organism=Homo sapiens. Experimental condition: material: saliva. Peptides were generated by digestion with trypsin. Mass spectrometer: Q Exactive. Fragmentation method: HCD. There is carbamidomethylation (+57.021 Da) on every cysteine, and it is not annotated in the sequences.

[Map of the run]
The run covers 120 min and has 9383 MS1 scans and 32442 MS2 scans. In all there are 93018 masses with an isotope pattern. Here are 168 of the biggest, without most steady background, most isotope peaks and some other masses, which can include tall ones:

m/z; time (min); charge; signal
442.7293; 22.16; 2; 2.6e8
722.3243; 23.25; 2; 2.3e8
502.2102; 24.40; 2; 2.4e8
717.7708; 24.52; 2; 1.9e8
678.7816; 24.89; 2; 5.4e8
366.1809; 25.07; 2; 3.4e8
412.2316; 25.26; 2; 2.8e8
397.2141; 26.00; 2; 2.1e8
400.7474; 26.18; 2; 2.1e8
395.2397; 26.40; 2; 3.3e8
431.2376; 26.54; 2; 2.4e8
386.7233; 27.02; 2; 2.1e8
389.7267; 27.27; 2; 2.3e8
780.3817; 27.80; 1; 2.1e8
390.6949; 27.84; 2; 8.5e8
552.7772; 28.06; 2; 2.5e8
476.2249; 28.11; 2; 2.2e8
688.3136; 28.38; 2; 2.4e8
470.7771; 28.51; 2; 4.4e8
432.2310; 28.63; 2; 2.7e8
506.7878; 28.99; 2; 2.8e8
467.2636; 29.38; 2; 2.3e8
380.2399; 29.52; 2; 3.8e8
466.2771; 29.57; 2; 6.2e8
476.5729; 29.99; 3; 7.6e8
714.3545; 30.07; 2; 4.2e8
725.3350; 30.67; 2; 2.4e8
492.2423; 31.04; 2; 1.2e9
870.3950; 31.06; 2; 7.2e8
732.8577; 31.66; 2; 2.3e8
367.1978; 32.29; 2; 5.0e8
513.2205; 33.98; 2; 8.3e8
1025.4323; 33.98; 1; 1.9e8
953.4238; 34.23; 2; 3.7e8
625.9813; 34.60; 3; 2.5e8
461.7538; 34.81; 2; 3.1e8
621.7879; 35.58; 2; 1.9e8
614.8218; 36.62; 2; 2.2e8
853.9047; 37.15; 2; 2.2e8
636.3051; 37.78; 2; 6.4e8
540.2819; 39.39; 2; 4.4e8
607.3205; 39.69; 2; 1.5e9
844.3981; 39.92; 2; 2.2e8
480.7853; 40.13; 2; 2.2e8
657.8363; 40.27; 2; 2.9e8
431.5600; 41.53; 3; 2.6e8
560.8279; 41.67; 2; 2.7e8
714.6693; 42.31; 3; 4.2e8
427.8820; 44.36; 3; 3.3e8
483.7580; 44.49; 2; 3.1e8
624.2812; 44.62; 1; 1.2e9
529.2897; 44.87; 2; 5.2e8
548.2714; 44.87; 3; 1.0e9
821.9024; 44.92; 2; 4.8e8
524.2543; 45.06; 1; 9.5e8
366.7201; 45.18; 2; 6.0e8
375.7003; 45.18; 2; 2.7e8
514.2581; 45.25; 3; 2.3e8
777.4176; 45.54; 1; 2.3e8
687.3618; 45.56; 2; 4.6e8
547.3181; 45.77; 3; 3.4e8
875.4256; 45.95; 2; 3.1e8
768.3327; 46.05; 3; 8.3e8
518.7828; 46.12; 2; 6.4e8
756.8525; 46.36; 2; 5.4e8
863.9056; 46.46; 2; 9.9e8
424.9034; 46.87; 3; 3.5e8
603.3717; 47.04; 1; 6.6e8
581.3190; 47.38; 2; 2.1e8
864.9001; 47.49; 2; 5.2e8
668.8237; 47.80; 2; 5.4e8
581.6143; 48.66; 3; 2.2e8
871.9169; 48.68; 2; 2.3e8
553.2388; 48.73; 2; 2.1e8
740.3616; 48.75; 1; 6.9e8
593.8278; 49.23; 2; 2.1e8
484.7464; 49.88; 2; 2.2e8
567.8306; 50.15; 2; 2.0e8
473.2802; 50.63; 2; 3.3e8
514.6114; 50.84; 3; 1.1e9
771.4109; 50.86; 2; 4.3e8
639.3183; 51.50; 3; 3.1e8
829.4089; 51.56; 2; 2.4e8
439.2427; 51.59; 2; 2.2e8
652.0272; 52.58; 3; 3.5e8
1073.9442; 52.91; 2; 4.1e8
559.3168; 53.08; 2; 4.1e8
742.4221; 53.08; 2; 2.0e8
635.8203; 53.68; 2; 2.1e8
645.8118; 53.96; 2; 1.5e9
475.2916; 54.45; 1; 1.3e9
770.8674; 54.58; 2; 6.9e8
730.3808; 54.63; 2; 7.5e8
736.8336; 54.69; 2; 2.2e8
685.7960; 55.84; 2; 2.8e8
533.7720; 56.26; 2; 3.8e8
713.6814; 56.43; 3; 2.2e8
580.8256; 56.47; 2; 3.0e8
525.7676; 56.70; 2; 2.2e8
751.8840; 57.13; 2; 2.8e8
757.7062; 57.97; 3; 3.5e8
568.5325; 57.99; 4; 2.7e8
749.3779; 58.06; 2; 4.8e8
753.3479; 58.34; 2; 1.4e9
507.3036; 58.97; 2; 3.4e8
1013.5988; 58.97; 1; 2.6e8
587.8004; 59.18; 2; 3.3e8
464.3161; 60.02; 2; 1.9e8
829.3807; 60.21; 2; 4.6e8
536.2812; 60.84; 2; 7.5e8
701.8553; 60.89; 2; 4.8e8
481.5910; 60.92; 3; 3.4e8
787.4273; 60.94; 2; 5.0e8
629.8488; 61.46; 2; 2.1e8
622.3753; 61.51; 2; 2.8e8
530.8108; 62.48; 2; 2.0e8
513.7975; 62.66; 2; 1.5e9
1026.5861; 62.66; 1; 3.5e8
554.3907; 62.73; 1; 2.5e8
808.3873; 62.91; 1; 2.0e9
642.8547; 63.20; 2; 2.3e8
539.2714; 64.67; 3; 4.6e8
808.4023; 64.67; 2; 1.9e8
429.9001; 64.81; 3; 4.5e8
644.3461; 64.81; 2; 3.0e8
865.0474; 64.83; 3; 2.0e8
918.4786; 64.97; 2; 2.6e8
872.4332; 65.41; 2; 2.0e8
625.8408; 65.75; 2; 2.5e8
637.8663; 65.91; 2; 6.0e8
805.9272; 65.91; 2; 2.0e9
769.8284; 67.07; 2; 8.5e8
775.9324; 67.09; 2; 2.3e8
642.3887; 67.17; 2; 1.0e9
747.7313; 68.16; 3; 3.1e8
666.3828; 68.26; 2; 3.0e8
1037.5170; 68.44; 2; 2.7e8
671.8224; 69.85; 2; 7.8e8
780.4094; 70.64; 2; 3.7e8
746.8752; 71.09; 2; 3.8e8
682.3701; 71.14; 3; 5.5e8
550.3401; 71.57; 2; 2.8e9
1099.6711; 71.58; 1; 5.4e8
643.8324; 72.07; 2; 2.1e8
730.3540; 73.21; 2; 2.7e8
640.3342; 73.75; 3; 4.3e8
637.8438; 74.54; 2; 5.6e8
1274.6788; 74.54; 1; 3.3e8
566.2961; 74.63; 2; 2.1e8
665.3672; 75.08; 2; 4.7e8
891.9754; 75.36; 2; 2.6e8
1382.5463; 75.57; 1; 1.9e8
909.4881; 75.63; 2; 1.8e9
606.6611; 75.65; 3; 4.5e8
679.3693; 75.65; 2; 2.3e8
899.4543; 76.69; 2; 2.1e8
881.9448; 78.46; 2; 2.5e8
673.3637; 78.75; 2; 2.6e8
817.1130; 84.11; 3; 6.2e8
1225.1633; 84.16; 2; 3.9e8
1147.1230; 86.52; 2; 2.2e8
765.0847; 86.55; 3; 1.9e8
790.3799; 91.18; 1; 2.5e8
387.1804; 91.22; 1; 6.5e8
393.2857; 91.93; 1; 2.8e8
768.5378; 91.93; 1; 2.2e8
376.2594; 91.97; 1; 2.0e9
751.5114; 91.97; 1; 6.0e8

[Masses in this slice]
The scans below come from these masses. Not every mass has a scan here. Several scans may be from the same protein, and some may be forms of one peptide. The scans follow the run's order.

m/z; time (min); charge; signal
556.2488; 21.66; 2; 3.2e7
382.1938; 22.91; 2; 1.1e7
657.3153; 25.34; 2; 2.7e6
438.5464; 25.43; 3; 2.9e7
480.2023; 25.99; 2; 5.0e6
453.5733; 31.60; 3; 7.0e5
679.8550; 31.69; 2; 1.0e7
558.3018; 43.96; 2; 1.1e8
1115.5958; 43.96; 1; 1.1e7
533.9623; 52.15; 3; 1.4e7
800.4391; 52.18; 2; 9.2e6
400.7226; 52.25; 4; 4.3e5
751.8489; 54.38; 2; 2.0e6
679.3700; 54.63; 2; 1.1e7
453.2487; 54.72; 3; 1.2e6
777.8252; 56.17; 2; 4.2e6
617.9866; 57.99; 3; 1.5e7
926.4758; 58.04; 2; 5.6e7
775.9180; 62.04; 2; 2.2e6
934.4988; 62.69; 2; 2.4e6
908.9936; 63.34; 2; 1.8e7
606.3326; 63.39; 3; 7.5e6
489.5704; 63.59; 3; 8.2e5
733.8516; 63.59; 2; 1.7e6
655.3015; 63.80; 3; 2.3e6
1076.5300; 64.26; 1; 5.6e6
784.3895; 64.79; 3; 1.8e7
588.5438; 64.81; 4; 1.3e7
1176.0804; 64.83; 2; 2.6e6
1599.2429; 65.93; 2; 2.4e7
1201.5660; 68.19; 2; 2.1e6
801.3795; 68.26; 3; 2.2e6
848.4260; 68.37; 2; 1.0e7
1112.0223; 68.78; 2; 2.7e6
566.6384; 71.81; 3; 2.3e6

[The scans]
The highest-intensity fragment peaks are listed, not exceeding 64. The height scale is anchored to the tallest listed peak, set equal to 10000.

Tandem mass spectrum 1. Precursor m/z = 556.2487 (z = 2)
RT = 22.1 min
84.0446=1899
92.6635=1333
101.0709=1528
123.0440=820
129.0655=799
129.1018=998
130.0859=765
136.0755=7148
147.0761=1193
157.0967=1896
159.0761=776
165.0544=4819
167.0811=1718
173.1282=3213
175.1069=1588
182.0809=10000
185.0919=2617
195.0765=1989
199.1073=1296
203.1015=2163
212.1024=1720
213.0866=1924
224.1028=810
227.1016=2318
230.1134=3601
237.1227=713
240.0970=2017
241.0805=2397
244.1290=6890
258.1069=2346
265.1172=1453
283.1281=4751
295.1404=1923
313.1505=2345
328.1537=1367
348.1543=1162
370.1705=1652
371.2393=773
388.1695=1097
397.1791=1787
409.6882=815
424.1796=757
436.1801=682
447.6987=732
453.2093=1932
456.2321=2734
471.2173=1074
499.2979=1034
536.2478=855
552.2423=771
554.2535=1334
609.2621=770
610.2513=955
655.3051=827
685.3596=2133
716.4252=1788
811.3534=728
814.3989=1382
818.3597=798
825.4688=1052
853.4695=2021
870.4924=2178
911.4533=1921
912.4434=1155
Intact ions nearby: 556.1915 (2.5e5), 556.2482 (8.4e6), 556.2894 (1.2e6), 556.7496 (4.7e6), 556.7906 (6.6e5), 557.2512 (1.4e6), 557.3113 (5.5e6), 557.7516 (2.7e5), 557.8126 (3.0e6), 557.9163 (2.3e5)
What each peak is: {"y1 +Y": 182.0809, "y2 +T": 283.1281, "b2 +QE": 258.1069, "y2-H2O": 265.1172, "b2-H2O": 240.0970, "b2-NH3": 241.0805, "b4-H2O": 424.1796, "b5-H2O": 552.2423, "b6-H2O": 609.2621, "b6-NH3": 610.2513, "b8-H2O": 811.3534, "a1": 101.0709, "a2": 230.1134, "internal PSQ-H2O": 295.1404, "internal PSQ": 313.1505, "internal PSQG": 370.1705, "internal PSQGT": 471.2173, "immonium E-H2O": 84.0446, "immonium Y": 136.0755}
Suggested sequence: QEPSQGTTTY - fair, 75%
From: Immunoglobulin alpha-2 heavy chain (P0DOX2) (or a close relative), if the peptide is right

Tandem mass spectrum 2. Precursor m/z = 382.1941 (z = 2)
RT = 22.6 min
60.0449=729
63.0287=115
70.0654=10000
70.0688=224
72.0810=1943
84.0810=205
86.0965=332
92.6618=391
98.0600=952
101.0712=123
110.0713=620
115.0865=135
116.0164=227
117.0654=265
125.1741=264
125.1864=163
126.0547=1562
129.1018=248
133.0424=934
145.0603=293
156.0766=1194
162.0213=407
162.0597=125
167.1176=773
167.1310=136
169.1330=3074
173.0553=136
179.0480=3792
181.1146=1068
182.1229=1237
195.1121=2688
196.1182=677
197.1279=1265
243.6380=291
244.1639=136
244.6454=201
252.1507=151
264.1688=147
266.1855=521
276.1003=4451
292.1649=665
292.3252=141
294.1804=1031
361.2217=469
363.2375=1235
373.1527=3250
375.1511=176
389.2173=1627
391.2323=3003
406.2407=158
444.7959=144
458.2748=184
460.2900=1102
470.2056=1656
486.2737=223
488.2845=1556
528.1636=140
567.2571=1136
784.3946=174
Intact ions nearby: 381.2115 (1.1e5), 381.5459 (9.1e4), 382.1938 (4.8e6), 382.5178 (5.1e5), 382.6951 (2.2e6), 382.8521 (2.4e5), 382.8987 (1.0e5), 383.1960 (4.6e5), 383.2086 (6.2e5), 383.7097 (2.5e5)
What each peak is: {"y1 +C": 179.0480, "y2 +P": 276.1003, "y3 +P": 373.1527, "y4 +P": 470.2056, "y5 +P": 567.2571, "b2 +VP": 197.1279, "b3 +P": 294.1804, "b4 +P": 391.2323, "b5 +P": 488.2845, "a2": 169.1330, "a3": 266.1855, "a4": 363.2375, "a5": 460.2900, "internal PP-CO": 167.1176, "internal PP": 195.1121, "internal PPP": 292.1649, "internal PPPP": 389.2173, "immonium P": 70.0654, "immonium V": 72.0810, "immonium C(cam)": 133.0424}
Suggested sequence: VPPPPPC - good, 95%
From: Immunoglobulin alpha-2 heavy chain (P0DOX2) (or a close relative)

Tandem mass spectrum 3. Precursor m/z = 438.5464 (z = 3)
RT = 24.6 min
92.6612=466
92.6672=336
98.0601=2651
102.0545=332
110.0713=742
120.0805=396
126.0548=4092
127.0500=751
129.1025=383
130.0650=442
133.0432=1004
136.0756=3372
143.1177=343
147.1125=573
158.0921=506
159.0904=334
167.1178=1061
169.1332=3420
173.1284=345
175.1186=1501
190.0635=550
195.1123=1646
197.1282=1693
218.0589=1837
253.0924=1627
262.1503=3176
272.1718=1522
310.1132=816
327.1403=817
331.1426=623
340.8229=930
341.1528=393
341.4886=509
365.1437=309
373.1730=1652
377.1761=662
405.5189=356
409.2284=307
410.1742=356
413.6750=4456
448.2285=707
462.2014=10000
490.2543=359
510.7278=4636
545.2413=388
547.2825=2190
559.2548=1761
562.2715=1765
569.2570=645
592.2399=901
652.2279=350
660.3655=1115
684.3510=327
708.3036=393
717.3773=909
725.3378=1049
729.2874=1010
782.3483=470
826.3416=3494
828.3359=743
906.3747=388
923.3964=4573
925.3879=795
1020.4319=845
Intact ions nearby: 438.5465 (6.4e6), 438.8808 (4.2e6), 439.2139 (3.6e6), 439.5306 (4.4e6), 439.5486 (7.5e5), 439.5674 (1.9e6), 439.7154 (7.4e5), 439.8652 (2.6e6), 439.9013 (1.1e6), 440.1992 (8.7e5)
Against scan 2, this peptide measures about 550.24 Da heavier. Shared peaks include scan 2's b2. Moved by the same mass: scan 2's y1 to 729.2874 (y5 here), y2 to 826.3416 (y6 here), y3 to 923.3964 (y7 here).
What each peak is: {"y1 +R": 175.1186, "y2 +P": 272.1718, "y3 +H": 409.2284, "y4 +C": 569.2570, "y5 +C": 729.2874, "y6 +P": 826.3416, "y6^2": 413.6750, "y7 +P": 923.3964, "y7^2": 462.2014, "y8^2 +P": 510.7278, "y8^3": 340.8229, "y9^2 +P": 559.2548, "y9^3": 373.1730, "b2 +VP": 197.1282, "y1-NH3": 158.0921, "y7-NH3": 906.3747, "a2": 169.1332, "internal PP-CO": 167.1178, "internal PP": 195.1123, "internal PPCCH": 652.2279, "immonium H": 110.0713, "immonium C(cam)": 133.0432}
Suggested sequence: VPPPPPCCHPR - firm, 99%
From: Immunoglobulin alpha-2 heavy chain (P0DOX2) (or a close relative)
Likely also present: DHGQPGYNSWR (3+), giving b2 253.0924, b3 310.1132, y3 448.2285, y4 562.2715, y5 725.3378

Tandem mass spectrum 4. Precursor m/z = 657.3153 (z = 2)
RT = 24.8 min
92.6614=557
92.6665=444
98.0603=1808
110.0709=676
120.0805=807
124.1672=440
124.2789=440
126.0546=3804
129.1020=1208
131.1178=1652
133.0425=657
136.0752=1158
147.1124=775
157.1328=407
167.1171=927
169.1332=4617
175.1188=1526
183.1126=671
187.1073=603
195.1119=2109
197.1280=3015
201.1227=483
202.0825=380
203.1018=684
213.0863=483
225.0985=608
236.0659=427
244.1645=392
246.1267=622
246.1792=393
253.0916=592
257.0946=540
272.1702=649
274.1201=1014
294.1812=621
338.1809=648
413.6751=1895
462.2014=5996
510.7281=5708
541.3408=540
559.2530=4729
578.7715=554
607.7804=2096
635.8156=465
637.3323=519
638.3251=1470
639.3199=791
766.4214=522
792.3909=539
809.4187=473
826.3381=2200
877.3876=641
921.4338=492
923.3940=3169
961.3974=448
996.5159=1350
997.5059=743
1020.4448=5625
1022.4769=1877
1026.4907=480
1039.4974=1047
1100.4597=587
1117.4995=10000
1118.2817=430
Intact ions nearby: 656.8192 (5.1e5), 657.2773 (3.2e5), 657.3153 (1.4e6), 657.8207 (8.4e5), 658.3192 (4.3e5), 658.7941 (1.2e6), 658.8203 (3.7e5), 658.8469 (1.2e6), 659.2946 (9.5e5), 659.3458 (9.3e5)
The same neutral mass as scan 3, at another charge and at about the same time. Shared peaks include that scan's y1, y2, y6, y6^2, y7, y7^2, y8^2 and y9^2.
What each peak is: {"y1 +R": 175.1188, "y2 +P": 272.1702, "y6": 826.3381, "y6^2": 413.6751, "y7 +P": 923.3940, "y7^2": 462.2014, "y8 +P": 1020.4448, "y8^2": 510.7281, "y9 +P": 1117.4995, "y9^2": 559.2530, "y10^2 +P": 607.7804, "b2 +VP": 197.1280, "b3 +P": 294.1812, "a2": 169.1332, "internal PP-CO": 167.1171, "internal PP": 195.1119, "immonium H": 110.0709, "immonium C(cam)": 133.0425}
Suggested sequence: VPPPPPCCHPR - firm, 99%
From: Immunoglobulin alpha-2 heavy chain (P0DOX2) (or a close relative)

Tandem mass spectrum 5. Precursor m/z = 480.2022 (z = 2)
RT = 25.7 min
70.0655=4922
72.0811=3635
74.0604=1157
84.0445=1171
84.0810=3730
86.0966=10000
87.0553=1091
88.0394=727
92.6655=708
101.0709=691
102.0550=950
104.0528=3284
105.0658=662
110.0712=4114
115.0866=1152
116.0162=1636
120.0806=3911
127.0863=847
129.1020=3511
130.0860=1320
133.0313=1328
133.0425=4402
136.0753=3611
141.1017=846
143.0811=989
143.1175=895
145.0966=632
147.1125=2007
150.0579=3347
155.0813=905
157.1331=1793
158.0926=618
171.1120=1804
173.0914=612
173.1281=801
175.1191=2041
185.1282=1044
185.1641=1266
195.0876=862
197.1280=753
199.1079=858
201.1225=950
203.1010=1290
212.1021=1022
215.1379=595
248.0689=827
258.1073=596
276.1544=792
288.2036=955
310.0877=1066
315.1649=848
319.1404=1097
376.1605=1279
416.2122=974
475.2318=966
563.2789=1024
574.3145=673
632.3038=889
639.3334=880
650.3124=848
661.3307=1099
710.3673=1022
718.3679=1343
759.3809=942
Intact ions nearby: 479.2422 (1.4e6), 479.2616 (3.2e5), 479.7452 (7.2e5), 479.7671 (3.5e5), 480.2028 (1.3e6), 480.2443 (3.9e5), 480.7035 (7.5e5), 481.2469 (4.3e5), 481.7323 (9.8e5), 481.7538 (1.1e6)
What each peak is: {"y1 +M": 150.0579, "y2 +C": 310.0877, "b3 +KGE": 315.1649, "b4 +T": 416.2122, "b5 +F": 563.2789, "b6 +S": 650.3124, "b6-H2O": 632.3038, "immonium T": 74.0604, "immonium E-H2O": 84.0445, "immonium K-NH3": 84.0810, "immonium E": 102.0550, "immonium M": 104.0528, "immonium F": 120.0806, "immonium C(cam)": 133.0425}
Suggested sequence: KGETFSCM - fair, 75%
From: Immunoglobulin alpha-2 heavy chain (P0DOX2) (or a close relative), if the peptide is right

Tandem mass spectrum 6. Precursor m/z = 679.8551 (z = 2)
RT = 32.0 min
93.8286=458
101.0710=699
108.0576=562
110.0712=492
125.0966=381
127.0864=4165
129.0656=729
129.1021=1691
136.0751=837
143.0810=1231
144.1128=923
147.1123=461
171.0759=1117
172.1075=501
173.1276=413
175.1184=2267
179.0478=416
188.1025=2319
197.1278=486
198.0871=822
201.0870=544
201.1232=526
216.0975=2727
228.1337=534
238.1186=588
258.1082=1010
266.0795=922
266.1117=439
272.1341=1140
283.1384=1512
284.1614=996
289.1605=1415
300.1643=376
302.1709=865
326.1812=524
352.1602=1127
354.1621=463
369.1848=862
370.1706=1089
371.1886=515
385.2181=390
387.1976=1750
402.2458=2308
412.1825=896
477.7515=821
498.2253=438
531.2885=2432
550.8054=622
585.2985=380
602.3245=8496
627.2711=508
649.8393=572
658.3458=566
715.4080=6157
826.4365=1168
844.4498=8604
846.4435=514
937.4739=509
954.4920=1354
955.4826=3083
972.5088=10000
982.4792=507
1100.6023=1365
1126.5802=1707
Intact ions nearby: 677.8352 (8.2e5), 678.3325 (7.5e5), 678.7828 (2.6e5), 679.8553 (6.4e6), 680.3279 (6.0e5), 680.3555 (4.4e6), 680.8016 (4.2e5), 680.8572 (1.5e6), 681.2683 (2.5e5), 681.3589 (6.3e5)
What each peak is: {"y1 +R": 175.1184, "y2 +N": 289.1605, "y3 +I": 402.2458, "y4 +E": 531.2885, "y5 +A": 602.3245, "y6 +I": 715.4080, "y7 +E": 844.4498, "y8 +Q": 972.5088, "b2 +NT": 216.0975, "b3 +K(carb)": 387.1976, "y2-NH3": 272.1341, "y3-NH3": 385.2181, "y5-NH3": 585.2985, "y7-H2O": 826.4365, "y8-H2O": 954.4920, "y8-NH3": 955.4826, "y8-H2O^2": 477.7515, "y9-NH3": 1126.5802, "b2-H2O": 198.0871, "b3-H2O": 369.1848, "b3-NH3": 370.1706, "b4-NH3": 498.2253, "b5-NH3": 627.2711, "a2": 188.1025, "internal AE": 201.0870, "internal IN": 228.1337, "internal QE": 258.1082, "internal K(carb)Q": 300.1643, "internal QEI": 371.1886, "immonium Q": 101.0710}
Suggested sequence: NTK(carb)QEIAEINR - good, 85% / (carb)-NTKQEIAEINR - speculative, 5%
The peaks do not settle the modification site.
From: Keratin, type II cytoskeletal 6A (KRT6A, P02538) (or a close relative), a common contaminant

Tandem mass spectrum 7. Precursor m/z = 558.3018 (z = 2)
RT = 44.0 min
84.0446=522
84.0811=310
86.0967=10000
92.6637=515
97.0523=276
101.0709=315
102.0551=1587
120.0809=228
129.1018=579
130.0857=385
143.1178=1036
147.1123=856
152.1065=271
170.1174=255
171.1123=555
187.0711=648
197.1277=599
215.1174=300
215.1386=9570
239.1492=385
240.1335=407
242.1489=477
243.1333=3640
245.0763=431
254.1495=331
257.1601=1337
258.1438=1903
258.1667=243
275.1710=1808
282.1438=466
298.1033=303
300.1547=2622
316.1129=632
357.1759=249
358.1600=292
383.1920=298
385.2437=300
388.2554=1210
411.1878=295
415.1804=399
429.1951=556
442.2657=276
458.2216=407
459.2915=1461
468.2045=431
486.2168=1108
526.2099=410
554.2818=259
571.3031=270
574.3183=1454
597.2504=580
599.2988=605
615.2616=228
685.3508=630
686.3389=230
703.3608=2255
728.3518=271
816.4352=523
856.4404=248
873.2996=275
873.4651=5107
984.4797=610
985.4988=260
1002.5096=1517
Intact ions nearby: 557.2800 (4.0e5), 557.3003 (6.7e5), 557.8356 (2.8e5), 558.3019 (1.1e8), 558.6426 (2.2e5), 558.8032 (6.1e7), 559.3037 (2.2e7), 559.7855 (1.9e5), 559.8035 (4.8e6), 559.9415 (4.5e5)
What each peak is: {"y1 +K": 147.1123, "y2 +Q": 275.1710, "y3 +L": 388.2554, "y4 +A": 459.2915, "y5 +D": 574.3183, "y6 +E": 703.3608, "y8 +GL": 873.4651, "y9 +E": 1002.5096, "b2 +LE": 243.1333, "b3 +G": 300.1547, "b7": 728.3518, "y1-H2O": 129.1018, "y1-NH3": 130.0857, "y2-H2O": 257.1601, "y2-NH3": 258.1438, "y4-NH3": 442.2657, "y6-H2O": 685.3508, "y6-NH3": 686.3389, "y8-NH3": 856.4404, "b3-H2O": 282.1438, "a2": 215.1386, "internal GL-CO": 143.1178, "internal GL": 171.1123, "internal EG": 187.0711, "internal LQ": 242.1489, "internal ED": 245.0763, "internal EDA-H2O": 298.1033, "internal EDA": 316.1129, "internal LED": 358.1600, "internal GLED": 415.1804, "internal EGLE": 429.1951, "immonium E-H2O": 84.0446, "immonium K-NH3": 84.0811, "immonium L/I": 86.0967, "immonium Q": 101.0709, "immonium E": 102.0551}
Suggested sequence: LEGLEDALQK - firm, 99%
From: Keratin, type II cytoskeletal 6A (KRT6A, P02538) (or a close relative), a common contaminant

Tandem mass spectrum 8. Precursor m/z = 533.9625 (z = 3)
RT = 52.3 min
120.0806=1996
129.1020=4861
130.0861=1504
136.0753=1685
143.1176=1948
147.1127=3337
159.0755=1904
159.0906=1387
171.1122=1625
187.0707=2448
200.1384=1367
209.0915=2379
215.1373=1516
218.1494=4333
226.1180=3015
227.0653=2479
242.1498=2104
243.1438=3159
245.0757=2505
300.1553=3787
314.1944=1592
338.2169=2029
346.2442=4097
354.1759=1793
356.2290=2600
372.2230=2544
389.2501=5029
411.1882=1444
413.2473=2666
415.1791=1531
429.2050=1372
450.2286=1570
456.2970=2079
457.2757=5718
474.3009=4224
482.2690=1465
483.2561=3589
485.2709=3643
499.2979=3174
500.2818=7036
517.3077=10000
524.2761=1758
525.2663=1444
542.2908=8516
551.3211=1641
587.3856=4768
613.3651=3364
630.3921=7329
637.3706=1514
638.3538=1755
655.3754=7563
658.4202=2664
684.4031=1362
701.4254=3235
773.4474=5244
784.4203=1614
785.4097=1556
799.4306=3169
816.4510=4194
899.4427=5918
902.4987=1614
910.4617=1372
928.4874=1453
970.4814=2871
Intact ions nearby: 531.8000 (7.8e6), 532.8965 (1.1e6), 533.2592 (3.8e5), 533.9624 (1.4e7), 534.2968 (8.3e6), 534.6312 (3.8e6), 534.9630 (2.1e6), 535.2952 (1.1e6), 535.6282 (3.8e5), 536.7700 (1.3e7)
What each peak is: {"y1 +K": 147.1127, "y2 +A": 218.1494, "y3 +K(carb)": 389.2501, "y4 +Q": 517.3077, "y5 +L": 630.3921, "y6 +A": 701.4254, "y7 +D": 816.4510, "b2 +NK": 243.1438, "b3 +L": 356.2290, "b4 +E": 485.2709, "b5 +G": 542.2908, "b6 +L": 655.3754, "b7 +E": 784.4203, "b8 +D": 899.4427, "b8^2": 450.2286, "b9 +A": 970.4814, "y1-H2O": 129.1020, "y1-NH3": 130.0861, "y2-H2O": 200.1384, "y3-NH3": 372.2230, "y4-H2O": 499.2979, "y4-NH3": 500.2818, "y5-NH3": 613.3651, "y6-NH3": 684.4031, "y7-NH3": 799.4306, "b2-NH3": 226.1180, "b3-H2O": 338.2169, "b5-H2O": 524.2761, "b5-NH3": 525.2663, "b6-H2O": 637.3706, "b6-NH3": 638.3538, "a4": 457.2757, "internal GL-CO": 143.1176, "internal EG-CO": 159.0755, "internal GL": 171.1122, "internal EG": 187.0707, "internal ED-H2O": 227.0653, "internal LQ": 242.1498, "internal ED": 245.0757, "internal LEG": 300.1553, "internal LQK(carb)": 413.2473, "internal GLED": 415.1791}
Suggested sequence: NKLEGLEDALQK(carb)AK - good, 90%
From: Keratin, type II cytoskeletal 6A (KRT6A, P02538) (or a close relative), a common contaminant

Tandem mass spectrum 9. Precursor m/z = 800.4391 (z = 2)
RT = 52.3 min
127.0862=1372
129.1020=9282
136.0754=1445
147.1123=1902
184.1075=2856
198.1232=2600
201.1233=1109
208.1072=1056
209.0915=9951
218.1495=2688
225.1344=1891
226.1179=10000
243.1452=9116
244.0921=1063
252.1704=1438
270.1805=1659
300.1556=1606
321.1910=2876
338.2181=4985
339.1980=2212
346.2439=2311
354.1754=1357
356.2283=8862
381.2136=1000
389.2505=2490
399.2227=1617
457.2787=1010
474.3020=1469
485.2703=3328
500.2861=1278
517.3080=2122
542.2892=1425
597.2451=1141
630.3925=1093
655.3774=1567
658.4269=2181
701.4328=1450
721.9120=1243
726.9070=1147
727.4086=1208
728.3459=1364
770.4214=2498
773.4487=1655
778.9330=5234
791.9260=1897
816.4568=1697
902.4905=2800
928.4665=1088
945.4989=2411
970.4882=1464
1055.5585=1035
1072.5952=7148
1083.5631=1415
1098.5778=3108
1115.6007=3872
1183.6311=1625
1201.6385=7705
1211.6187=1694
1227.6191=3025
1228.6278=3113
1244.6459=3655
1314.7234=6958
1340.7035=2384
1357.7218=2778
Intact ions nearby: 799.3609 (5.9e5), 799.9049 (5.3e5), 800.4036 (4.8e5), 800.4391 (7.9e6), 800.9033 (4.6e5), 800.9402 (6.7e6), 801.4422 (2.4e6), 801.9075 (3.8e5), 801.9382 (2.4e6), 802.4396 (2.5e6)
Same neutral mass as scan 8, at another charge and at about the same time. Recurring here: scan 8's b9, y1, y2, y3, y4, y5, y6 and y7.
What each peak is: {"y1 +K": 147.1123, "y2 +A": 218.1495, "y3 +K(carb)": 389.2505, "y4 +Q": 517.3080, "y5 +L": 630.3925, "y6 +A": 701.4328, "y7 +D": 816.4568, "y8 +E": 945.4989, "y10 +GL": 1115.6007, "y11 +E": 1244.6459, "y12 +L": 1357.7218, "b2 +NK": 243.1452, "b3 +L": 356.2283, "b4 +E": 485.2703, "b5 +G": 542.2892, "b6 +L": 655.3774, "b9 +EDA": 970.4882, "b10 +L": 1083.5631, "b11 +Q": 1211.6187, "y1-H2O": 129.1020, "y2-NH3": 201.1233, "y4-NH3": 500.2861, "y8-NH3": 928.4665, "y10-NH3": 1098.5778, "y11-NH3": 1227.6191, "y12-NH3": 1340.7035, "b2-H2O": 225.1344, "b2-NH3": 226.1179, "b3-H2O": 338.2181, "b3-NH3": 339.1980, "a4": 457.2787, "a11": 1183.6311, "precursor-NH3^2": 791.9260, "internal LEG": 300.1556, "y11-NH3 isotope": 1228.6278}
Suggested sequence: NKLEGLEDALQK(carb)AK - good, 90%
From: Keratin, type II cytoskeletal 6A (KRT6A, P02538) (or a close relative), a common contaminant

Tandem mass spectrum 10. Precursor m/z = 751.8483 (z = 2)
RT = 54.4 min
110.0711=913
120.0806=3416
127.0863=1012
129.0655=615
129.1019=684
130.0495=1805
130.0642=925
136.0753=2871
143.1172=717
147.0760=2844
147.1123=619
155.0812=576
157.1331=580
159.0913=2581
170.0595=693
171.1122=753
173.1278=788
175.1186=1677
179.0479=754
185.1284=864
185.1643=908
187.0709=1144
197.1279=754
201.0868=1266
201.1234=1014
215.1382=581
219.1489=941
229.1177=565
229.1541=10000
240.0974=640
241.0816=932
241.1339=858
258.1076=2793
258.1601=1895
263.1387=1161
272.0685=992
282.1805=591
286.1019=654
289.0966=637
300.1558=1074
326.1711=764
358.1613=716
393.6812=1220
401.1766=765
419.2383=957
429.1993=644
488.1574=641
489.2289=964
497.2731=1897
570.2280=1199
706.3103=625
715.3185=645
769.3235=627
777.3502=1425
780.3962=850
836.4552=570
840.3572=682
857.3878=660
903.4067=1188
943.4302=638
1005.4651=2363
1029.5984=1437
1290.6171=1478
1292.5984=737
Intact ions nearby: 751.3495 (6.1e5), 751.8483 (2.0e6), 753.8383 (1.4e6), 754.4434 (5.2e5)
What each peak is: {"y1 +Q": 147.0760, "b2 +QC": 289.0966, "b6": 715.3185, "b8 +AA": 857.3878, "y1-H2O": 129.0655, "y1-NH3": 130.0495, "y2-H2O": 258.1076, "b2-NH3": 272.0685, "b5-NH3": 570.2280, "b7-NH3": 769.3235, "b8-NH3": 840.3572}
Suggested sequence: QCANLQAAIADAEQ - good, 85%
From: Keratin, type II cytoskeletal 6A (KRT6A, P02538) (or a close relative), a common contaminant

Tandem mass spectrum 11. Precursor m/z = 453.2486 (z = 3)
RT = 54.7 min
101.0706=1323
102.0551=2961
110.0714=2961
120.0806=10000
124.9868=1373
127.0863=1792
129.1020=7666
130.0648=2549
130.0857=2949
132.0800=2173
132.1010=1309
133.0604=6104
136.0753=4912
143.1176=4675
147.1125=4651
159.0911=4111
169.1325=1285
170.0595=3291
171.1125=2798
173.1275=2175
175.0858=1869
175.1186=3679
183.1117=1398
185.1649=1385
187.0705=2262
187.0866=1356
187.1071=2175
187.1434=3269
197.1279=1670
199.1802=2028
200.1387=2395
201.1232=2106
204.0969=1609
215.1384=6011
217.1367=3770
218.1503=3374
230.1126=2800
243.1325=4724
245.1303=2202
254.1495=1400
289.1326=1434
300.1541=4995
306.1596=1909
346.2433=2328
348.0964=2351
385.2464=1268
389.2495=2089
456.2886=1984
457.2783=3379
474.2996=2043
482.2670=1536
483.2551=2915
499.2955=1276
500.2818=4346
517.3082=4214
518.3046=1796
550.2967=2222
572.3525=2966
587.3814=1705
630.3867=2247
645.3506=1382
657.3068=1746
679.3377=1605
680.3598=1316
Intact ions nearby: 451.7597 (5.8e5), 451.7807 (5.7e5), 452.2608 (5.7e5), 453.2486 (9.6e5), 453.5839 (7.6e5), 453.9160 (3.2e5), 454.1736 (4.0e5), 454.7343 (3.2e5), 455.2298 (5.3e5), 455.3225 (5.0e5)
Compared with scan 9, the neutral mass is about 242.14 Da lighter. Recurring here: that scan's y1, y2, y3, y4 and y5. Shifted by that mass: scan 9's b4 to 243.1325 (b2 here), b5 to 300.1541 (b3 here).
What each peak is: {"y1 +K": 147.1125, "y2 +A": 218.1503, "y3 +K(carb)": 389.2495, "y4 +Q": 517.3082, "y5 +L": 630.3867, "b2 +LE": 243.1325, "b3 +G": 300.1541, "b6 +LED": 657.3068, "y1-H2O": 129.1020, "y1-NH3": 130.0857, "y2-H2O": 200.1387, "y2-NH3": 201.1232, "y4-H2O": 499.2955, "y4-NH3": 500.2818, "a2": 215.1384, "immonium Q": 101.0706, "immonium E": 102.0551}
Suggested sequence: LEGLEDALQK(carb)AK - good, 90%
From: Keratin, type II cytoskeletal 6A (KRT6A, P02538) (or a close relative), a common contaminant

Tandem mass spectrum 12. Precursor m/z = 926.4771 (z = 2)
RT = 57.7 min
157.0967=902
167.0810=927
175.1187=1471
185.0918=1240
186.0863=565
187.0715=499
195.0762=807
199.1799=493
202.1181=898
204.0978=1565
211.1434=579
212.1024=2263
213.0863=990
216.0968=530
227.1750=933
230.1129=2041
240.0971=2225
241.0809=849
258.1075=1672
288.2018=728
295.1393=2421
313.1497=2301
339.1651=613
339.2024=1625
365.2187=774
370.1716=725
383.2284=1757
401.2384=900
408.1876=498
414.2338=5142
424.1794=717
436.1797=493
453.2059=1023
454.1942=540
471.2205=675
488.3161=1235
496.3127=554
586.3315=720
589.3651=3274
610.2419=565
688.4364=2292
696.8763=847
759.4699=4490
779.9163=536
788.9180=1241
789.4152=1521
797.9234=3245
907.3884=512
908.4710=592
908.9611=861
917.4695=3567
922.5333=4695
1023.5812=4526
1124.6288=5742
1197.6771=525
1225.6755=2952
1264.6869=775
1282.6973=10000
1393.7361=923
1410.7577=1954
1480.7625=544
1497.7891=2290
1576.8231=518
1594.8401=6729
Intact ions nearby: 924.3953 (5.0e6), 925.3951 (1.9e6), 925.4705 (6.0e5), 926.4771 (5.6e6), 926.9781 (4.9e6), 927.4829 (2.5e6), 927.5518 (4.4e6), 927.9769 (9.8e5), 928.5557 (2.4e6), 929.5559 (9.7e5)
What each peak is: {"y1 +R": 175.1187, "y2 +L": 288.2018, "y4 +SI": 488.3161, "y5 +T": 589.3651, "y6 +V": 688.4364, "y7 +A": 759.4699, "y8 +Y": 922.5333, "y9 +T": 1023.5812, "y10 +T": 1124.6288, "y11 +T": 1225.6755, "y12 +G": 1282.6973, "y13 +Q": 1410.7577, "y14 +S": 1497.7891, "y15 +P": 1594.8401, "y15^2": 797.9234, "b2 +QE": 258.1075, "y12-H2O": 1264.6869, "y13-NH3": 1393.7361, "y13-H2O^2": 696.8763, "y14-NH3": 1480.7625, "y15-H2O": 1576.8231, "y15-H2O^2": 788.9180, "y15-NH3^2": 789.4152, "b2-H2O": 240.0971, "b2-NH3": 241.0809, "b4-H2O": 424.1794, "b6-NH3": 610.2419, "a2": 230.1129, "precursor-H2O^2": 917.4695, "internal PS-CO": 157.0967, "internal PS-H2O": 167.0810, "internal PS": 185.0918, "internal QG": 186.0863, "internal IL-CO": 199.1799, "internal SQ": 216.0968, "internal IL": 227.1750, "internal PSQ-H2O": 295.1393, "internal PSQ": 313.1497, "internal PSQG": 370.1716, "internal VTSI": 401.2384, "internal PSQGT": 471.2205}
Suggested sequence: QEPSQGTTTYAVTSILR - firm, 99%
From: Immunoglobulin alpha-2 heavy chain (P0DOX2) (or a close relative)

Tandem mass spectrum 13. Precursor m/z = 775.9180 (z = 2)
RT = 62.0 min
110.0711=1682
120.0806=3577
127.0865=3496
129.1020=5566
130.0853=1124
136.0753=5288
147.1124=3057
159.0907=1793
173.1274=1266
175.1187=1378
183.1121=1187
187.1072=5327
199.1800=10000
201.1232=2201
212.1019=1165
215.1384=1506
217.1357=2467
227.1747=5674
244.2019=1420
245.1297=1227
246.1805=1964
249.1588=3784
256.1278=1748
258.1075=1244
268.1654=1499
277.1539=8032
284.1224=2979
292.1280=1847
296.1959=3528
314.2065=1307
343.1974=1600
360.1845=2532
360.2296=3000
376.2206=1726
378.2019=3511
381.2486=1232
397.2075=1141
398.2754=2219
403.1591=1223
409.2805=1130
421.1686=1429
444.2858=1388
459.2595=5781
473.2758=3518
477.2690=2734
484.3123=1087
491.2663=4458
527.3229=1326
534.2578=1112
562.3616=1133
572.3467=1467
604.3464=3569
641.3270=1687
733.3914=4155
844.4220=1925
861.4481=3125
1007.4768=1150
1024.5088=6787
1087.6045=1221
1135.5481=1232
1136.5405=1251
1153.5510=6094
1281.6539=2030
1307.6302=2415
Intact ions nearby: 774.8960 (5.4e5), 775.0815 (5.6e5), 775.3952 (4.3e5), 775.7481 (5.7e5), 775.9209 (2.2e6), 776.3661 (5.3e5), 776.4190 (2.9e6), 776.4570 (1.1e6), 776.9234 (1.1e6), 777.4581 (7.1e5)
What each peak is: {"y1 +K": 147.1124, "y2 +V": 246.1805, "y4 +MN": 491.2663, "y5 +L": 604.3464, "y6 +E": 733.3914, "y7 +Q": 861.4481, "y8 +Y": 1024.5088, "y9 +E": 1153.5510, "b2 +LL": 227.1747, "b3 +K(carb)": 398.2754, "b4 +E": 527.3229, "y1-H2O": 129.1020, "y1-NH3": 130.0853, "y3-NH3": 343.1974, "y7-NH3": 844.4220, "y8-NH3": 1007.4768, "y9-H2O": 1135.5481, "y10-NH3": 1307.6302, "b3-NH3": 381.2486, "a2": 199.1800, "internal LM-CO": 217.1357, "internal LM": 245.1297, "internal QE": 258.1075, "internal YQ": 292.1280, "internal EYQ-H2O": 403.1591, "internal EYQ": 421.1686, "internal YQEL": 534.2578, "immonium Y": 136.0753}
Suggested sequence: LLK(carb)EYQELMNVK - fair, 80% / (carb)-LLKEYQELMNVK - speculative, 10%
The peaks do not settle the modification site.
From: Keratin, type II cytoskeletal 6A (KRT6A, P02538) (or a close relative), a common contaminant

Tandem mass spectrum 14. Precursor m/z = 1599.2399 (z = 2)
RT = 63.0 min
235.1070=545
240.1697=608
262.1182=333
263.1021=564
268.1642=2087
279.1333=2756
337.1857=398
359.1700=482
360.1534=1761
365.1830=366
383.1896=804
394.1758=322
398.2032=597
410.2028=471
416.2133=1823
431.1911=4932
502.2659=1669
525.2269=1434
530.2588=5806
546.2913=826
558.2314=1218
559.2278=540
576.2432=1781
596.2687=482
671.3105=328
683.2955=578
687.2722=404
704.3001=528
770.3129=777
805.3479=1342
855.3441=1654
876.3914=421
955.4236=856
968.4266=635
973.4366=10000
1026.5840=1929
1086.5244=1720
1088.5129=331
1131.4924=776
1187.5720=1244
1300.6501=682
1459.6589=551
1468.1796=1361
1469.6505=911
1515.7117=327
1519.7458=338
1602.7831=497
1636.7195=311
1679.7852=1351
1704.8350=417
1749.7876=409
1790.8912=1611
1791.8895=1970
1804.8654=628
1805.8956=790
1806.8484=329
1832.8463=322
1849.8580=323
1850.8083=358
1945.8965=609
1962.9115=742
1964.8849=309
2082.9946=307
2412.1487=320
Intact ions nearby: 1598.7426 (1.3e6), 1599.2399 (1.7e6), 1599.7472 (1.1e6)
What each peak is: {"y4": 416.2133, "y5 +C": 576.2432, "y6 +Q": 704.3001, "y7 +T": 805.3479, "y8 +A": 876.3914, "y9 +P": 973.4366, "y10 +L": 1086.5244, "y11 +T": 1187.5720, "y12 +L": 1300.6501, "y15 +SSQ": 1602.7831, "y17 +TT": 1804.8654, "y28^2": 1468.1796, "b2 +NF": 262.1182, "b3 +P": 359.1700, "b6 +PSQ": 671.3105, "y4-H2O": 398.2032, "y5-H2O": 558.2314, "y6-NH3": 687.2722, "y9-H2O": 955.4236, "y28-NH3^2": 1459.6589, "internal PPSQ": 410.2028, "internal PPSQD": 525.2269, "internal PPSQDA": 596.2687}
Suggested sequence: NFPPSQDASGDLYTTSSQLTLPATQCPDGK as its M+1 isotope - good, 90%
From: Immunoglobulin alpha-2 heavy chain (P0DOX2) (or a close relative)

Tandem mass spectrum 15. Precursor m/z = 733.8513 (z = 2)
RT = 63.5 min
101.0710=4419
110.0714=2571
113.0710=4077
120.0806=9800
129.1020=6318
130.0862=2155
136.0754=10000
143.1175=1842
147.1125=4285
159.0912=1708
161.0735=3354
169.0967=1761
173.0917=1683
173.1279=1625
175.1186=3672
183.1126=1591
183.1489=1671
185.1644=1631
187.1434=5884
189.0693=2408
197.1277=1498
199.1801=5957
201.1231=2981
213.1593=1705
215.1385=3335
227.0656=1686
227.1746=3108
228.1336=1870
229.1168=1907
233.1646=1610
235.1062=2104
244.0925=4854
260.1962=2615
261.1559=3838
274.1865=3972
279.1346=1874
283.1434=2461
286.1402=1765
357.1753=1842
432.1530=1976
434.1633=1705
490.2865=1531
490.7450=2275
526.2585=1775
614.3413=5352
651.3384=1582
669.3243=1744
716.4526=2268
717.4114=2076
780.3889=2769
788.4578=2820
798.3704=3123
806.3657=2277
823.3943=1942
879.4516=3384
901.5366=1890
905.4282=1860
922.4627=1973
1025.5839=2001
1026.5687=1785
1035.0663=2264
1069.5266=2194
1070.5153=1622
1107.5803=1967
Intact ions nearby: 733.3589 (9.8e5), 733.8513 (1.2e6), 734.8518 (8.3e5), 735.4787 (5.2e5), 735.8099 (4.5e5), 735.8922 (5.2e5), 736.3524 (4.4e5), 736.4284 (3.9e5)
What each peak is: {"y1 +K": 147.1125, "y2 +N": 261.1559, "y6": 823.3943, "y7 +V": 922.4627, "b2 +GM": 189.0693, "b4 +QD": 432.1530, "y1-H2O": 129.1020, "y1-NH3": 130.0862, "y6-NH3": 806.3657, "y7-NH3": 905.4282, "a2": 161.0735, "immonium Q": 101.0710, "immonium F": 120.0806}
Suggested sequence: GMQDLVEDFK(carb)NK - good, 85%
From: Keratin, type II cytoskeletal 6A (KRT6A, P02538) (or a close relative), a common contaminant

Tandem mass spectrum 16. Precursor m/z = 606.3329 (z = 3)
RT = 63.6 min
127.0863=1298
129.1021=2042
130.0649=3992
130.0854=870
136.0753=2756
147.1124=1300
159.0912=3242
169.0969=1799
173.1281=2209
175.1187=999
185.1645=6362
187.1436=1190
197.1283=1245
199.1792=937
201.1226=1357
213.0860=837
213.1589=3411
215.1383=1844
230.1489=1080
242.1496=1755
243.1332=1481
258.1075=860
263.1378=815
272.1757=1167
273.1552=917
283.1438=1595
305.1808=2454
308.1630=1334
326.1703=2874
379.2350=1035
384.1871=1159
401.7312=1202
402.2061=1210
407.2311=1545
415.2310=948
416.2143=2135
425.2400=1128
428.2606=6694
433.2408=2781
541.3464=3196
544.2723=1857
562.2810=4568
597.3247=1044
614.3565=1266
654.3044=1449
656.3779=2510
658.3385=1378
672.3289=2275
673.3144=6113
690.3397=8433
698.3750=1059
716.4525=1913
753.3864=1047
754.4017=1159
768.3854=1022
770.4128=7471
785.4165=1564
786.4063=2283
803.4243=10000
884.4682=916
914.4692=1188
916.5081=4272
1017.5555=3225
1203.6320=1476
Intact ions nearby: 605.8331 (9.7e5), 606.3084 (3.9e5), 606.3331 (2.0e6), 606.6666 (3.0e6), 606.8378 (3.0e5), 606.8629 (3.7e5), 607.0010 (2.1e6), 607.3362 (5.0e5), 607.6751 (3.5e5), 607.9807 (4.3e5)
What each peak is: {"y1 +K": 147.1124, "y3 +GT": 305.1808, "y4 +Q": 433.2408, "y5 +E": 562.2810, "y6 +Q": 690.3397, "y7 +L": 803.4243, "y8 +L": 916.5081, "y9 +T": 1017.5555, "y10 +W": 1203.6320, "b2 +VL": 213.1589, "b13^2": 785.4165, "y1-H2O": 129.1021, "y1-NH3": 130.0854, "y2-H2O": 230.1489, "y4-H2O": 415.2310, "y4-NH3": 416.2143, "y5-H2O": 544.2723, "y6-H2O": 672.3289, "y6-NH3": 673.3144, "b4-H2O": 425.2400, "b5-NH3": 597.3247, "a2": 185.1645, "internal TL-CO": 187.1436, "internal TL-H2O": 197.1283, "internal TL": 215.1383, "internal LQ": 242.1496, "internal LE": 243.1332, "internal QE": 258.1075, "internal TK(carb)": 273.1552, "immonium W": 159.0912}
Suggested sequence: VLETK(carb)WTLLQEQGTK - good, 90%
From: Keratin, type II cytoskeletal 6A (KRT6A, P02538) (or a close relative), a common contaminant

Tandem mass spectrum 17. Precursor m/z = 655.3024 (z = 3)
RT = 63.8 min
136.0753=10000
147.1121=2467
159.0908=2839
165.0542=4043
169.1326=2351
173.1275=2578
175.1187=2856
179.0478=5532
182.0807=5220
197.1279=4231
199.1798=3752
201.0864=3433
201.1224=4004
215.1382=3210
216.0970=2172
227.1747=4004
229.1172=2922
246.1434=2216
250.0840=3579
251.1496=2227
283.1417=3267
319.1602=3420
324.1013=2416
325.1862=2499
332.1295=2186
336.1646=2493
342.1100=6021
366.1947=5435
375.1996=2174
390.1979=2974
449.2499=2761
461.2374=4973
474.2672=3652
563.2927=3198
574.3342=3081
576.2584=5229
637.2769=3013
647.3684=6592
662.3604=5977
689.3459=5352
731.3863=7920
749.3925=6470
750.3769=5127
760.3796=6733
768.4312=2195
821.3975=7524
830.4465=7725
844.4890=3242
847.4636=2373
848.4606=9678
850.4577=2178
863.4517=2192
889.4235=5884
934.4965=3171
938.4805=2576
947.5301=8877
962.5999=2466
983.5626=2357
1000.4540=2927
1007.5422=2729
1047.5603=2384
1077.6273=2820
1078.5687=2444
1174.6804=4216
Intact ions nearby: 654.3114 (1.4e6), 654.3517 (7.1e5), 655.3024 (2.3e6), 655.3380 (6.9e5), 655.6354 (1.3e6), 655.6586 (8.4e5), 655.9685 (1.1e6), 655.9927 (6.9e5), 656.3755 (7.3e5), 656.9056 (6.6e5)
What each peak is: {"y1 +Y": 182.0807, "y2 +C": 342.1100, "b3 +PTH": 336.1646, "b4 +I": 449.2499, "b5 +N": 563.2927, "b6 +V": 662.3604, "b7 +S": 749.3925, "b7^2": 375.1996, "b8 +V": 848.4606, "b9 +V": 947.5301, "b9^2": 474.2672, "b10 +M": 1078.5687, "y2-H2O": 324.1013, "b7-H2O": 731.3863, "b7-H2O^2": 366.1947, "b8-H2O": 830.4465, "internal MAE": 332.1295, "immonium Y": 136.0753}
Suggested sequence: PTHINVSVVMAEADGTCY - firm, 99%
From: Immunoglobulin alpha-2 heavy chain (P0DOX2)

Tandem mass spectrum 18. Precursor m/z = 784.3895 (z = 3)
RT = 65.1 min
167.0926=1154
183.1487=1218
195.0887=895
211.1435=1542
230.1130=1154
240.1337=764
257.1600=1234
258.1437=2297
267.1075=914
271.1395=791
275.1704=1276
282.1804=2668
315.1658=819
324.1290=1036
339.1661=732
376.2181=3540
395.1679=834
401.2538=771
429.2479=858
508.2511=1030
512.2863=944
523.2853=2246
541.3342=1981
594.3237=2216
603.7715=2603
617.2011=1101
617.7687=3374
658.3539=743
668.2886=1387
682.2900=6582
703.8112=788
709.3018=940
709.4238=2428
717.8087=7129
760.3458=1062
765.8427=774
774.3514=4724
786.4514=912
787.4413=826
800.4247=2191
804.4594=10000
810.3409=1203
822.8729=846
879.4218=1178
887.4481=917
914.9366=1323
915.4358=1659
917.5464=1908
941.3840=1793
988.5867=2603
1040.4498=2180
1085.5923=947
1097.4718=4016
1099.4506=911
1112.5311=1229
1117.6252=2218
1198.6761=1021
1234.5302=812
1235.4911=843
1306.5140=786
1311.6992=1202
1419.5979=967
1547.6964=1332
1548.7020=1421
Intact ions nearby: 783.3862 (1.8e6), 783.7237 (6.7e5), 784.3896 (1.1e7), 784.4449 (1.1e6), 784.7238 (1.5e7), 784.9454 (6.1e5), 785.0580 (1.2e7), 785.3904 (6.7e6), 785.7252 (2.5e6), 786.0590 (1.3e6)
What each peak is: {"y2 +QK": 275.1704, "y3 +T": 376.2181, "y4 +F": 523.2853, "y5 +A": 594.3237, "y7 +PL": 804.4594, "y8 +L": 917.5464, "y9 +A": 988.5867, "y10 +E": 1117.6252, "y12 +GH": 1311.6992, "b3 +KGE": 315.1658, "b7": 810.3409, "b8 +M": 941.3840, "b9 +V": 1040.4498, "b10 +G": 1097.4718, "b11 +H": 1234.5302, "b11^2": 617.7687, "b12^2 +E": 682.2900, "b13^2 +A": 717.8087, "b14 +L": 1547.6964, "b14^2": 774.3514, "b15^2 +P": 822.8729, "b16^2 +L": 879.4218, "b17^2 +A": 914.9366, "y2-H2O": 257.1600, "y2-NH3": 258.1437, "y7-H2O": 786.4514, "b13-NH3^2": 709.3018, "b14-NH3^2": 765.8427, "internal GH-CO": 167.0926, "internal LP-CO": 183.1487, "internal GH": 195.0887, "internal LP": 211.1435, "internal TQ": 230.1130, "internal HE": 267.1075, "internal ALP": 282.1804, "internal GHE": 324.1290, "internal GHEA": 395.1679, "internal PLAF": 429.2479, "internal PLAFTQ": 658.3539, "b17^2 isotope": 915.4358, "b14 isotope": 1548.7020}
Suggested sequence: KGETFSCMVGHEALPLAFTQK - firm, 99%
From: Immunoglobulin alpha-2 heavy chain (P0DOX2) (or a close relative)

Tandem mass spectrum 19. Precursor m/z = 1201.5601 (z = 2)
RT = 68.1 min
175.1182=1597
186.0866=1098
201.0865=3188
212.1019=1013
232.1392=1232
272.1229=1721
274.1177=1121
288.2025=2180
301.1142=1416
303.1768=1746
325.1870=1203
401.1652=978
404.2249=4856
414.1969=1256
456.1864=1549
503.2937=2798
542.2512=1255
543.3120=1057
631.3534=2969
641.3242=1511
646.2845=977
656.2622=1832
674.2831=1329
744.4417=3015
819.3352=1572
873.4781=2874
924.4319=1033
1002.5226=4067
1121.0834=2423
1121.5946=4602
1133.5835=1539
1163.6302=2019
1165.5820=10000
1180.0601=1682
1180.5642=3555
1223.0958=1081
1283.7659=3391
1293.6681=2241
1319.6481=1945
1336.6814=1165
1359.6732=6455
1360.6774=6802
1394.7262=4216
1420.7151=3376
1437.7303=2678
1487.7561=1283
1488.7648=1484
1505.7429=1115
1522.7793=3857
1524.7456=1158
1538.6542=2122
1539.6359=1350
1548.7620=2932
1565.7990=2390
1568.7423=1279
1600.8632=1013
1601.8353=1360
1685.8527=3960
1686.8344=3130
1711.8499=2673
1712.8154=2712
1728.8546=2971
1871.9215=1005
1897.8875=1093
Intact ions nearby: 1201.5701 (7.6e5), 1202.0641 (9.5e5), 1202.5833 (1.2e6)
What each peak is: {"y1 +R": 175.1182, "y2 +G": 232.1392, "y3 +A": 303.1768, "y4 +T": 404.2249, "y5 +V": 503.2937, "y6 +Q": 631.3534, "y7 +L": 744.4417, "y8 +E": 873.4781, "y9 +E": 1002.5226, "y10 +Y": 1165.5820, "y11 +K(carb)": 1336.6814, "y12 +T": 1437.7303, "y13 +Q": 1565.7990, "y14 +Y": 1728.8546, "b2 +AE": 201.0865, "b3 +A": 272.1229, "b4 +E": 401.1652, "b6 +SW": 674.2831, "y11-NH3": 1319.6481, "y12-NH3": 1420.7151, "y13-NH3": 1548.7620, "y15-NH3": 1897.8875, "b6-H2O": 656.2622, "b7-H2O": 819.3352, "a6": 646.2845, "internal SW": 274.1177}
Suggested sequence: AEAESWYQTK(carb)YEELQVTAGR - good, 90%
From: Keratin, type II cytoskeletal 6A (KRT6A, P02538) (or a close relative), a common contaminant

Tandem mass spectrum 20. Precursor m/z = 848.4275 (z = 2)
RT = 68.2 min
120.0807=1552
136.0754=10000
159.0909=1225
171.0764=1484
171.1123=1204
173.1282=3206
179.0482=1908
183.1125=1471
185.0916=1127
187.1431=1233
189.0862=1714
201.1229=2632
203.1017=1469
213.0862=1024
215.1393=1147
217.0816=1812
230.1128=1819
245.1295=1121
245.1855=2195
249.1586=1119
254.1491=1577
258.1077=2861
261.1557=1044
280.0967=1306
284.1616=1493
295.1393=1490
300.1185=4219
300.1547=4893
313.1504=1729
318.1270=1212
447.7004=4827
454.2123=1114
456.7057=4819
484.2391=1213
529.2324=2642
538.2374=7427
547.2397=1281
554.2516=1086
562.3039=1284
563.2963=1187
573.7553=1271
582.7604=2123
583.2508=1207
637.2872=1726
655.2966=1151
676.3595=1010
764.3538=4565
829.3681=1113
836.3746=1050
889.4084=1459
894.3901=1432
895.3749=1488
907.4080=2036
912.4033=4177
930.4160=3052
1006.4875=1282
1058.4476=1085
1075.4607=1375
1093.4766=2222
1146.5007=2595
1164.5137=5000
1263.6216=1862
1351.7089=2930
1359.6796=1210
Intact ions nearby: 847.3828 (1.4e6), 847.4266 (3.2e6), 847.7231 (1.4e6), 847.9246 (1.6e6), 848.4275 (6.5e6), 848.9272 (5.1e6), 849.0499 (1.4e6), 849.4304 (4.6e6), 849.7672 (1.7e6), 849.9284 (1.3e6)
What each peak is: {"y2 +IL": 245.1855, "b2 +QE": 258.1077, "b8": 829.3681, "b9 +T": 930.4160, "b10 +Y": 1093.4766, "b11 +A": 1164.5137, "b9-H2O": 912.4033, "b10-H2O": 1075.4607, "b11-H2O": 1146.5007, "a2": 230.1128, "internal PSQ-H2O": 295.1393, "internal PSQ": 313.1504, "immonium Y": 136.0754}
Suggested sequence: QEPSQGTTTYAVTSIL - good, 90%
From: Immunoglobulin alpha-2 heavy chain (P0DOX2) (or a close relative)

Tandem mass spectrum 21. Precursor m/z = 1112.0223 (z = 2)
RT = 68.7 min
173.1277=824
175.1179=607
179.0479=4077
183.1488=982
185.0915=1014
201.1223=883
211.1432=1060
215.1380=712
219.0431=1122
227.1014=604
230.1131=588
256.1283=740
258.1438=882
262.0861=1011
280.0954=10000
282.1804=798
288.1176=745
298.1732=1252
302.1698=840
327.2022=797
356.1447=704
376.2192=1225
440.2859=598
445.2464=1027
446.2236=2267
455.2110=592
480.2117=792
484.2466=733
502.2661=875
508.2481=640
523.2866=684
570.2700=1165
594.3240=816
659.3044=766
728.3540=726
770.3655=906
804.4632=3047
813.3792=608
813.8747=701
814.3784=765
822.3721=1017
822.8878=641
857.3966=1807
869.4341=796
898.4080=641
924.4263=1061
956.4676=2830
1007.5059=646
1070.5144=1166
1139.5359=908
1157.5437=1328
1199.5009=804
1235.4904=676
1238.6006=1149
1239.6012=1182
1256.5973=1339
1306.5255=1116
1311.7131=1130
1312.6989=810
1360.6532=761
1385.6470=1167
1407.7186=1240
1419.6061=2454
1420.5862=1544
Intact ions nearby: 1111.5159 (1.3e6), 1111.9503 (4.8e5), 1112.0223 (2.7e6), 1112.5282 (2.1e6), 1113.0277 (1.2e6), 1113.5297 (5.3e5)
Compared with scan 18, the neutral mass is about 128.12 Da lighter. Shared peaks include scan 18's y3, y4, y5, y7 and y12. Shifted by that mass: that scan's b14 to 1419.6061 (b13 here).
What each peak is: {"y3 +TQK": 376.2192, "y4 +F": 523.2866, "y5 +A": 594.3240, "y7 +PL": 804.4632, "y12": 1311.7131, "b3 +GET": 288.1176, "b11": 1235.4904, "b12 +A": 1306.5255, "b13 +L": 1419.6061, "b17^2": 924.4263, "y2-NH3": 258.1438}
Suggested sequence: GETFSCMVGHEALPLAFTQK - good, 85%
From: Immunoglobulin alpha-2 heavy chain (P0DOX2) (or a close relative)

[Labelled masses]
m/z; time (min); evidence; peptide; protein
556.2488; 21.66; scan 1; QEPSQGTTTY (uncertain); Immunoglobulin alpha-2 heavy chain (P0DOX2) (or a close relative), if the peptide is right
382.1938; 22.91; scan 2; VPPPPPC; Immunoglobulin alpha-2 heavy chain (P0DOX2) (or a close relative)
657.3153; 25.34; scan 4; VPPPPPCCHPR; Immunoglobulin alpha-2 heavy chain (P0DOX2) (or a close relative)
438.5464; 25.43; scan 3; VPPPPPCCHPR; Immunoglobulin alpha-2 heavy chain (P0DOX2) (or a close relative)
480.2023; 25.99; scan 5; KGETFSCM (uncertain); Immunoglobulin alpha-2 heavy chain (P0DOX2) (or a close relative), if the peptide is right
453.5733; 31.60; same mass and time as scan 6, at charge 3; NTK(carb)QEIAEINR (site uncertain); KRT6A (or a close relative), a contaminant
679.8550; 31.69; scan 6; NTK(carb)QEIAEINR (site uncertain); KRT6A (or a close relative), a contaminant
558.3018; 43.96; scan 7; LEGLEDALQK; KRT6A (or a close relative), a contaminant
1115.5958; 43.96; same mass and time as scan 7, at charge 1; LEGLEDALQK; KRT6A (or a close relative), a contaminant
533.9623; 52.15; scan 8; NKLEGLEDALQK(carb)AK; KRT6A (or a close relative), a contaminant
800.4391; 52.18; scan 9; NKLEGLEDALQK(carb)AK; KRT6A (or a close relative), a contaminant
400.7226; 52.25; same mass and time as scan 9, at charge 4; NKLEGLEDALQK(carb)AK; KRT6A (or a close relative), a contaminant
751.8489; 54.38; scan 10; QCANLQAAIADAEQ; KRT6A (or a close relative), a contaminant
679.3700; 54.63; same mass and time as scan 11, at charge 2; LEGLEDALQK(carb)AK; KRT6A (or a close relative), a contaminant
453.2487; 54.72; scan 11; LEGLEDALQK(carb)AK; KRT6A (or a close relative), a contaminant
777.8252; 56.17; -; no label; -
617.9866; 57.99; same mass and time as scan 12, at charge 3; QEPSQGTTTYAVTSILR; Immunoglobulin alpha-2 heavy chain (P0DOX2) (or a close relative)
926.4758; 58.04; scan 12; QEPSQGTTTYAVTSILR; Immunoglobulin alpha-2 heavy chain (P0DOX2) (or a close relative)
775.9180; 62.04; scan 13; LLK(carb)EYQELMNVK (site uncertain); KRT6A (or a close relative), a contaminant
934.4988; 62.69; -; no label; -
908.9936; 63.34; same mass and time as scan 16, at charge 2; VLETK(carb)WTLLQEQGTK; KRT6A (or a close relative), a contaminant
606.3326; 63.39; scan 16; VLETK(carb)WTLLQEQGTK; KRT6A (or a close relative), a contaminant
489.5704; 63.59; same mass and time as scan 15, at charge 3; GMQDLVEDFK(carb)NK; KRT6A (or a close relative), a contaminant
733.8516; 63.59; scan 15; GMQDLVEDFK(carb)NK; KRT6A (or a close relative), a contaminant
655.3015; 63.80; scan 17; PTHINVSVVMAEADGTCY; Immunoglobulin alpha-2 heavy chain (P0DOX2)
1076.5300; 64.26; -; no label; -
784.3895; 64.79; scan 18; KGETFSCMVGHEALPLAFTQK; Immunoglobulin alpha-2 heavy chain (P0DOX2) (or a close relative)
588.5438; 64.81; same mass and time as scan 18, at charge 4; KGETFSCMVGHEALPLAFTQK; Immunoglobulin alpha-2 heavy chain (P0DOX2) (or a close relative)
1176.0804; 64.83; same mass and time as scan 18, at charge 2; KGETFSCMVGHEALPLAFTQK; Immunoglobulin alpha-2 heavy chain (P0DOX2) (or a close relative)
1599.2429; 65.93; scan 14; NFPPSQDASGDLYTTSSQLTLPATQCPDGK as its M+1 isotope; Immunoglobulin alpha-2 heavy chain (P0DOX2) (or a close relative)
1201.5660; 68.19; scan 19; AEAESWYQTK(carb)YEELQVTAGR; KRT6A (or a close relative), a contaminant
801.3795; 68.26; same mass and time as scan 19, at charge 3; AEAESWYQTK(carb)YEELQVTAGR; KRT6A (or a close relative), a contaminant
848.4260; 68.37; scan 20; QEPSQGTTTYAVTSIL; Immunoglobulin alpha-2 heavy chain (P0DOX2) (or a close relative)
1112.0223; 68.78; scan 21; GETFSCMVGHEALPLAFTQK; Immunoglobulin alpha-2 heavy chain (P0DOX2) (or a close relative)
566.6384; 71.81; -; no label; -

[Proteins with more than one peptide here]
- Scans 2, 3, 4, 12, 14, 17, 18, 20 and 21: 8 peptides of Immunoglobulin alpha-2 heavy chain (P0DOX2). These scans cover residues 167-196, 218-228, 385-401, 409-429 and 438-455 of its 455 residues. 7 of the peptides could also come from a close relative. Scans 1 and 5 may belong here too.
- Scans 6, 7, 8, 9, 10, 11, 13, 15, 16 and 19: 9 peptides of Keratin, type II cytoskeletal 6A (KRT6A, P02538), a common contaminant. These scans cover residues 190-204, 241-252, 350-369, 376-386, 401-414, 425-438 and 444-455 of its 564 residues. 7 of the peptides could also come from a close relative.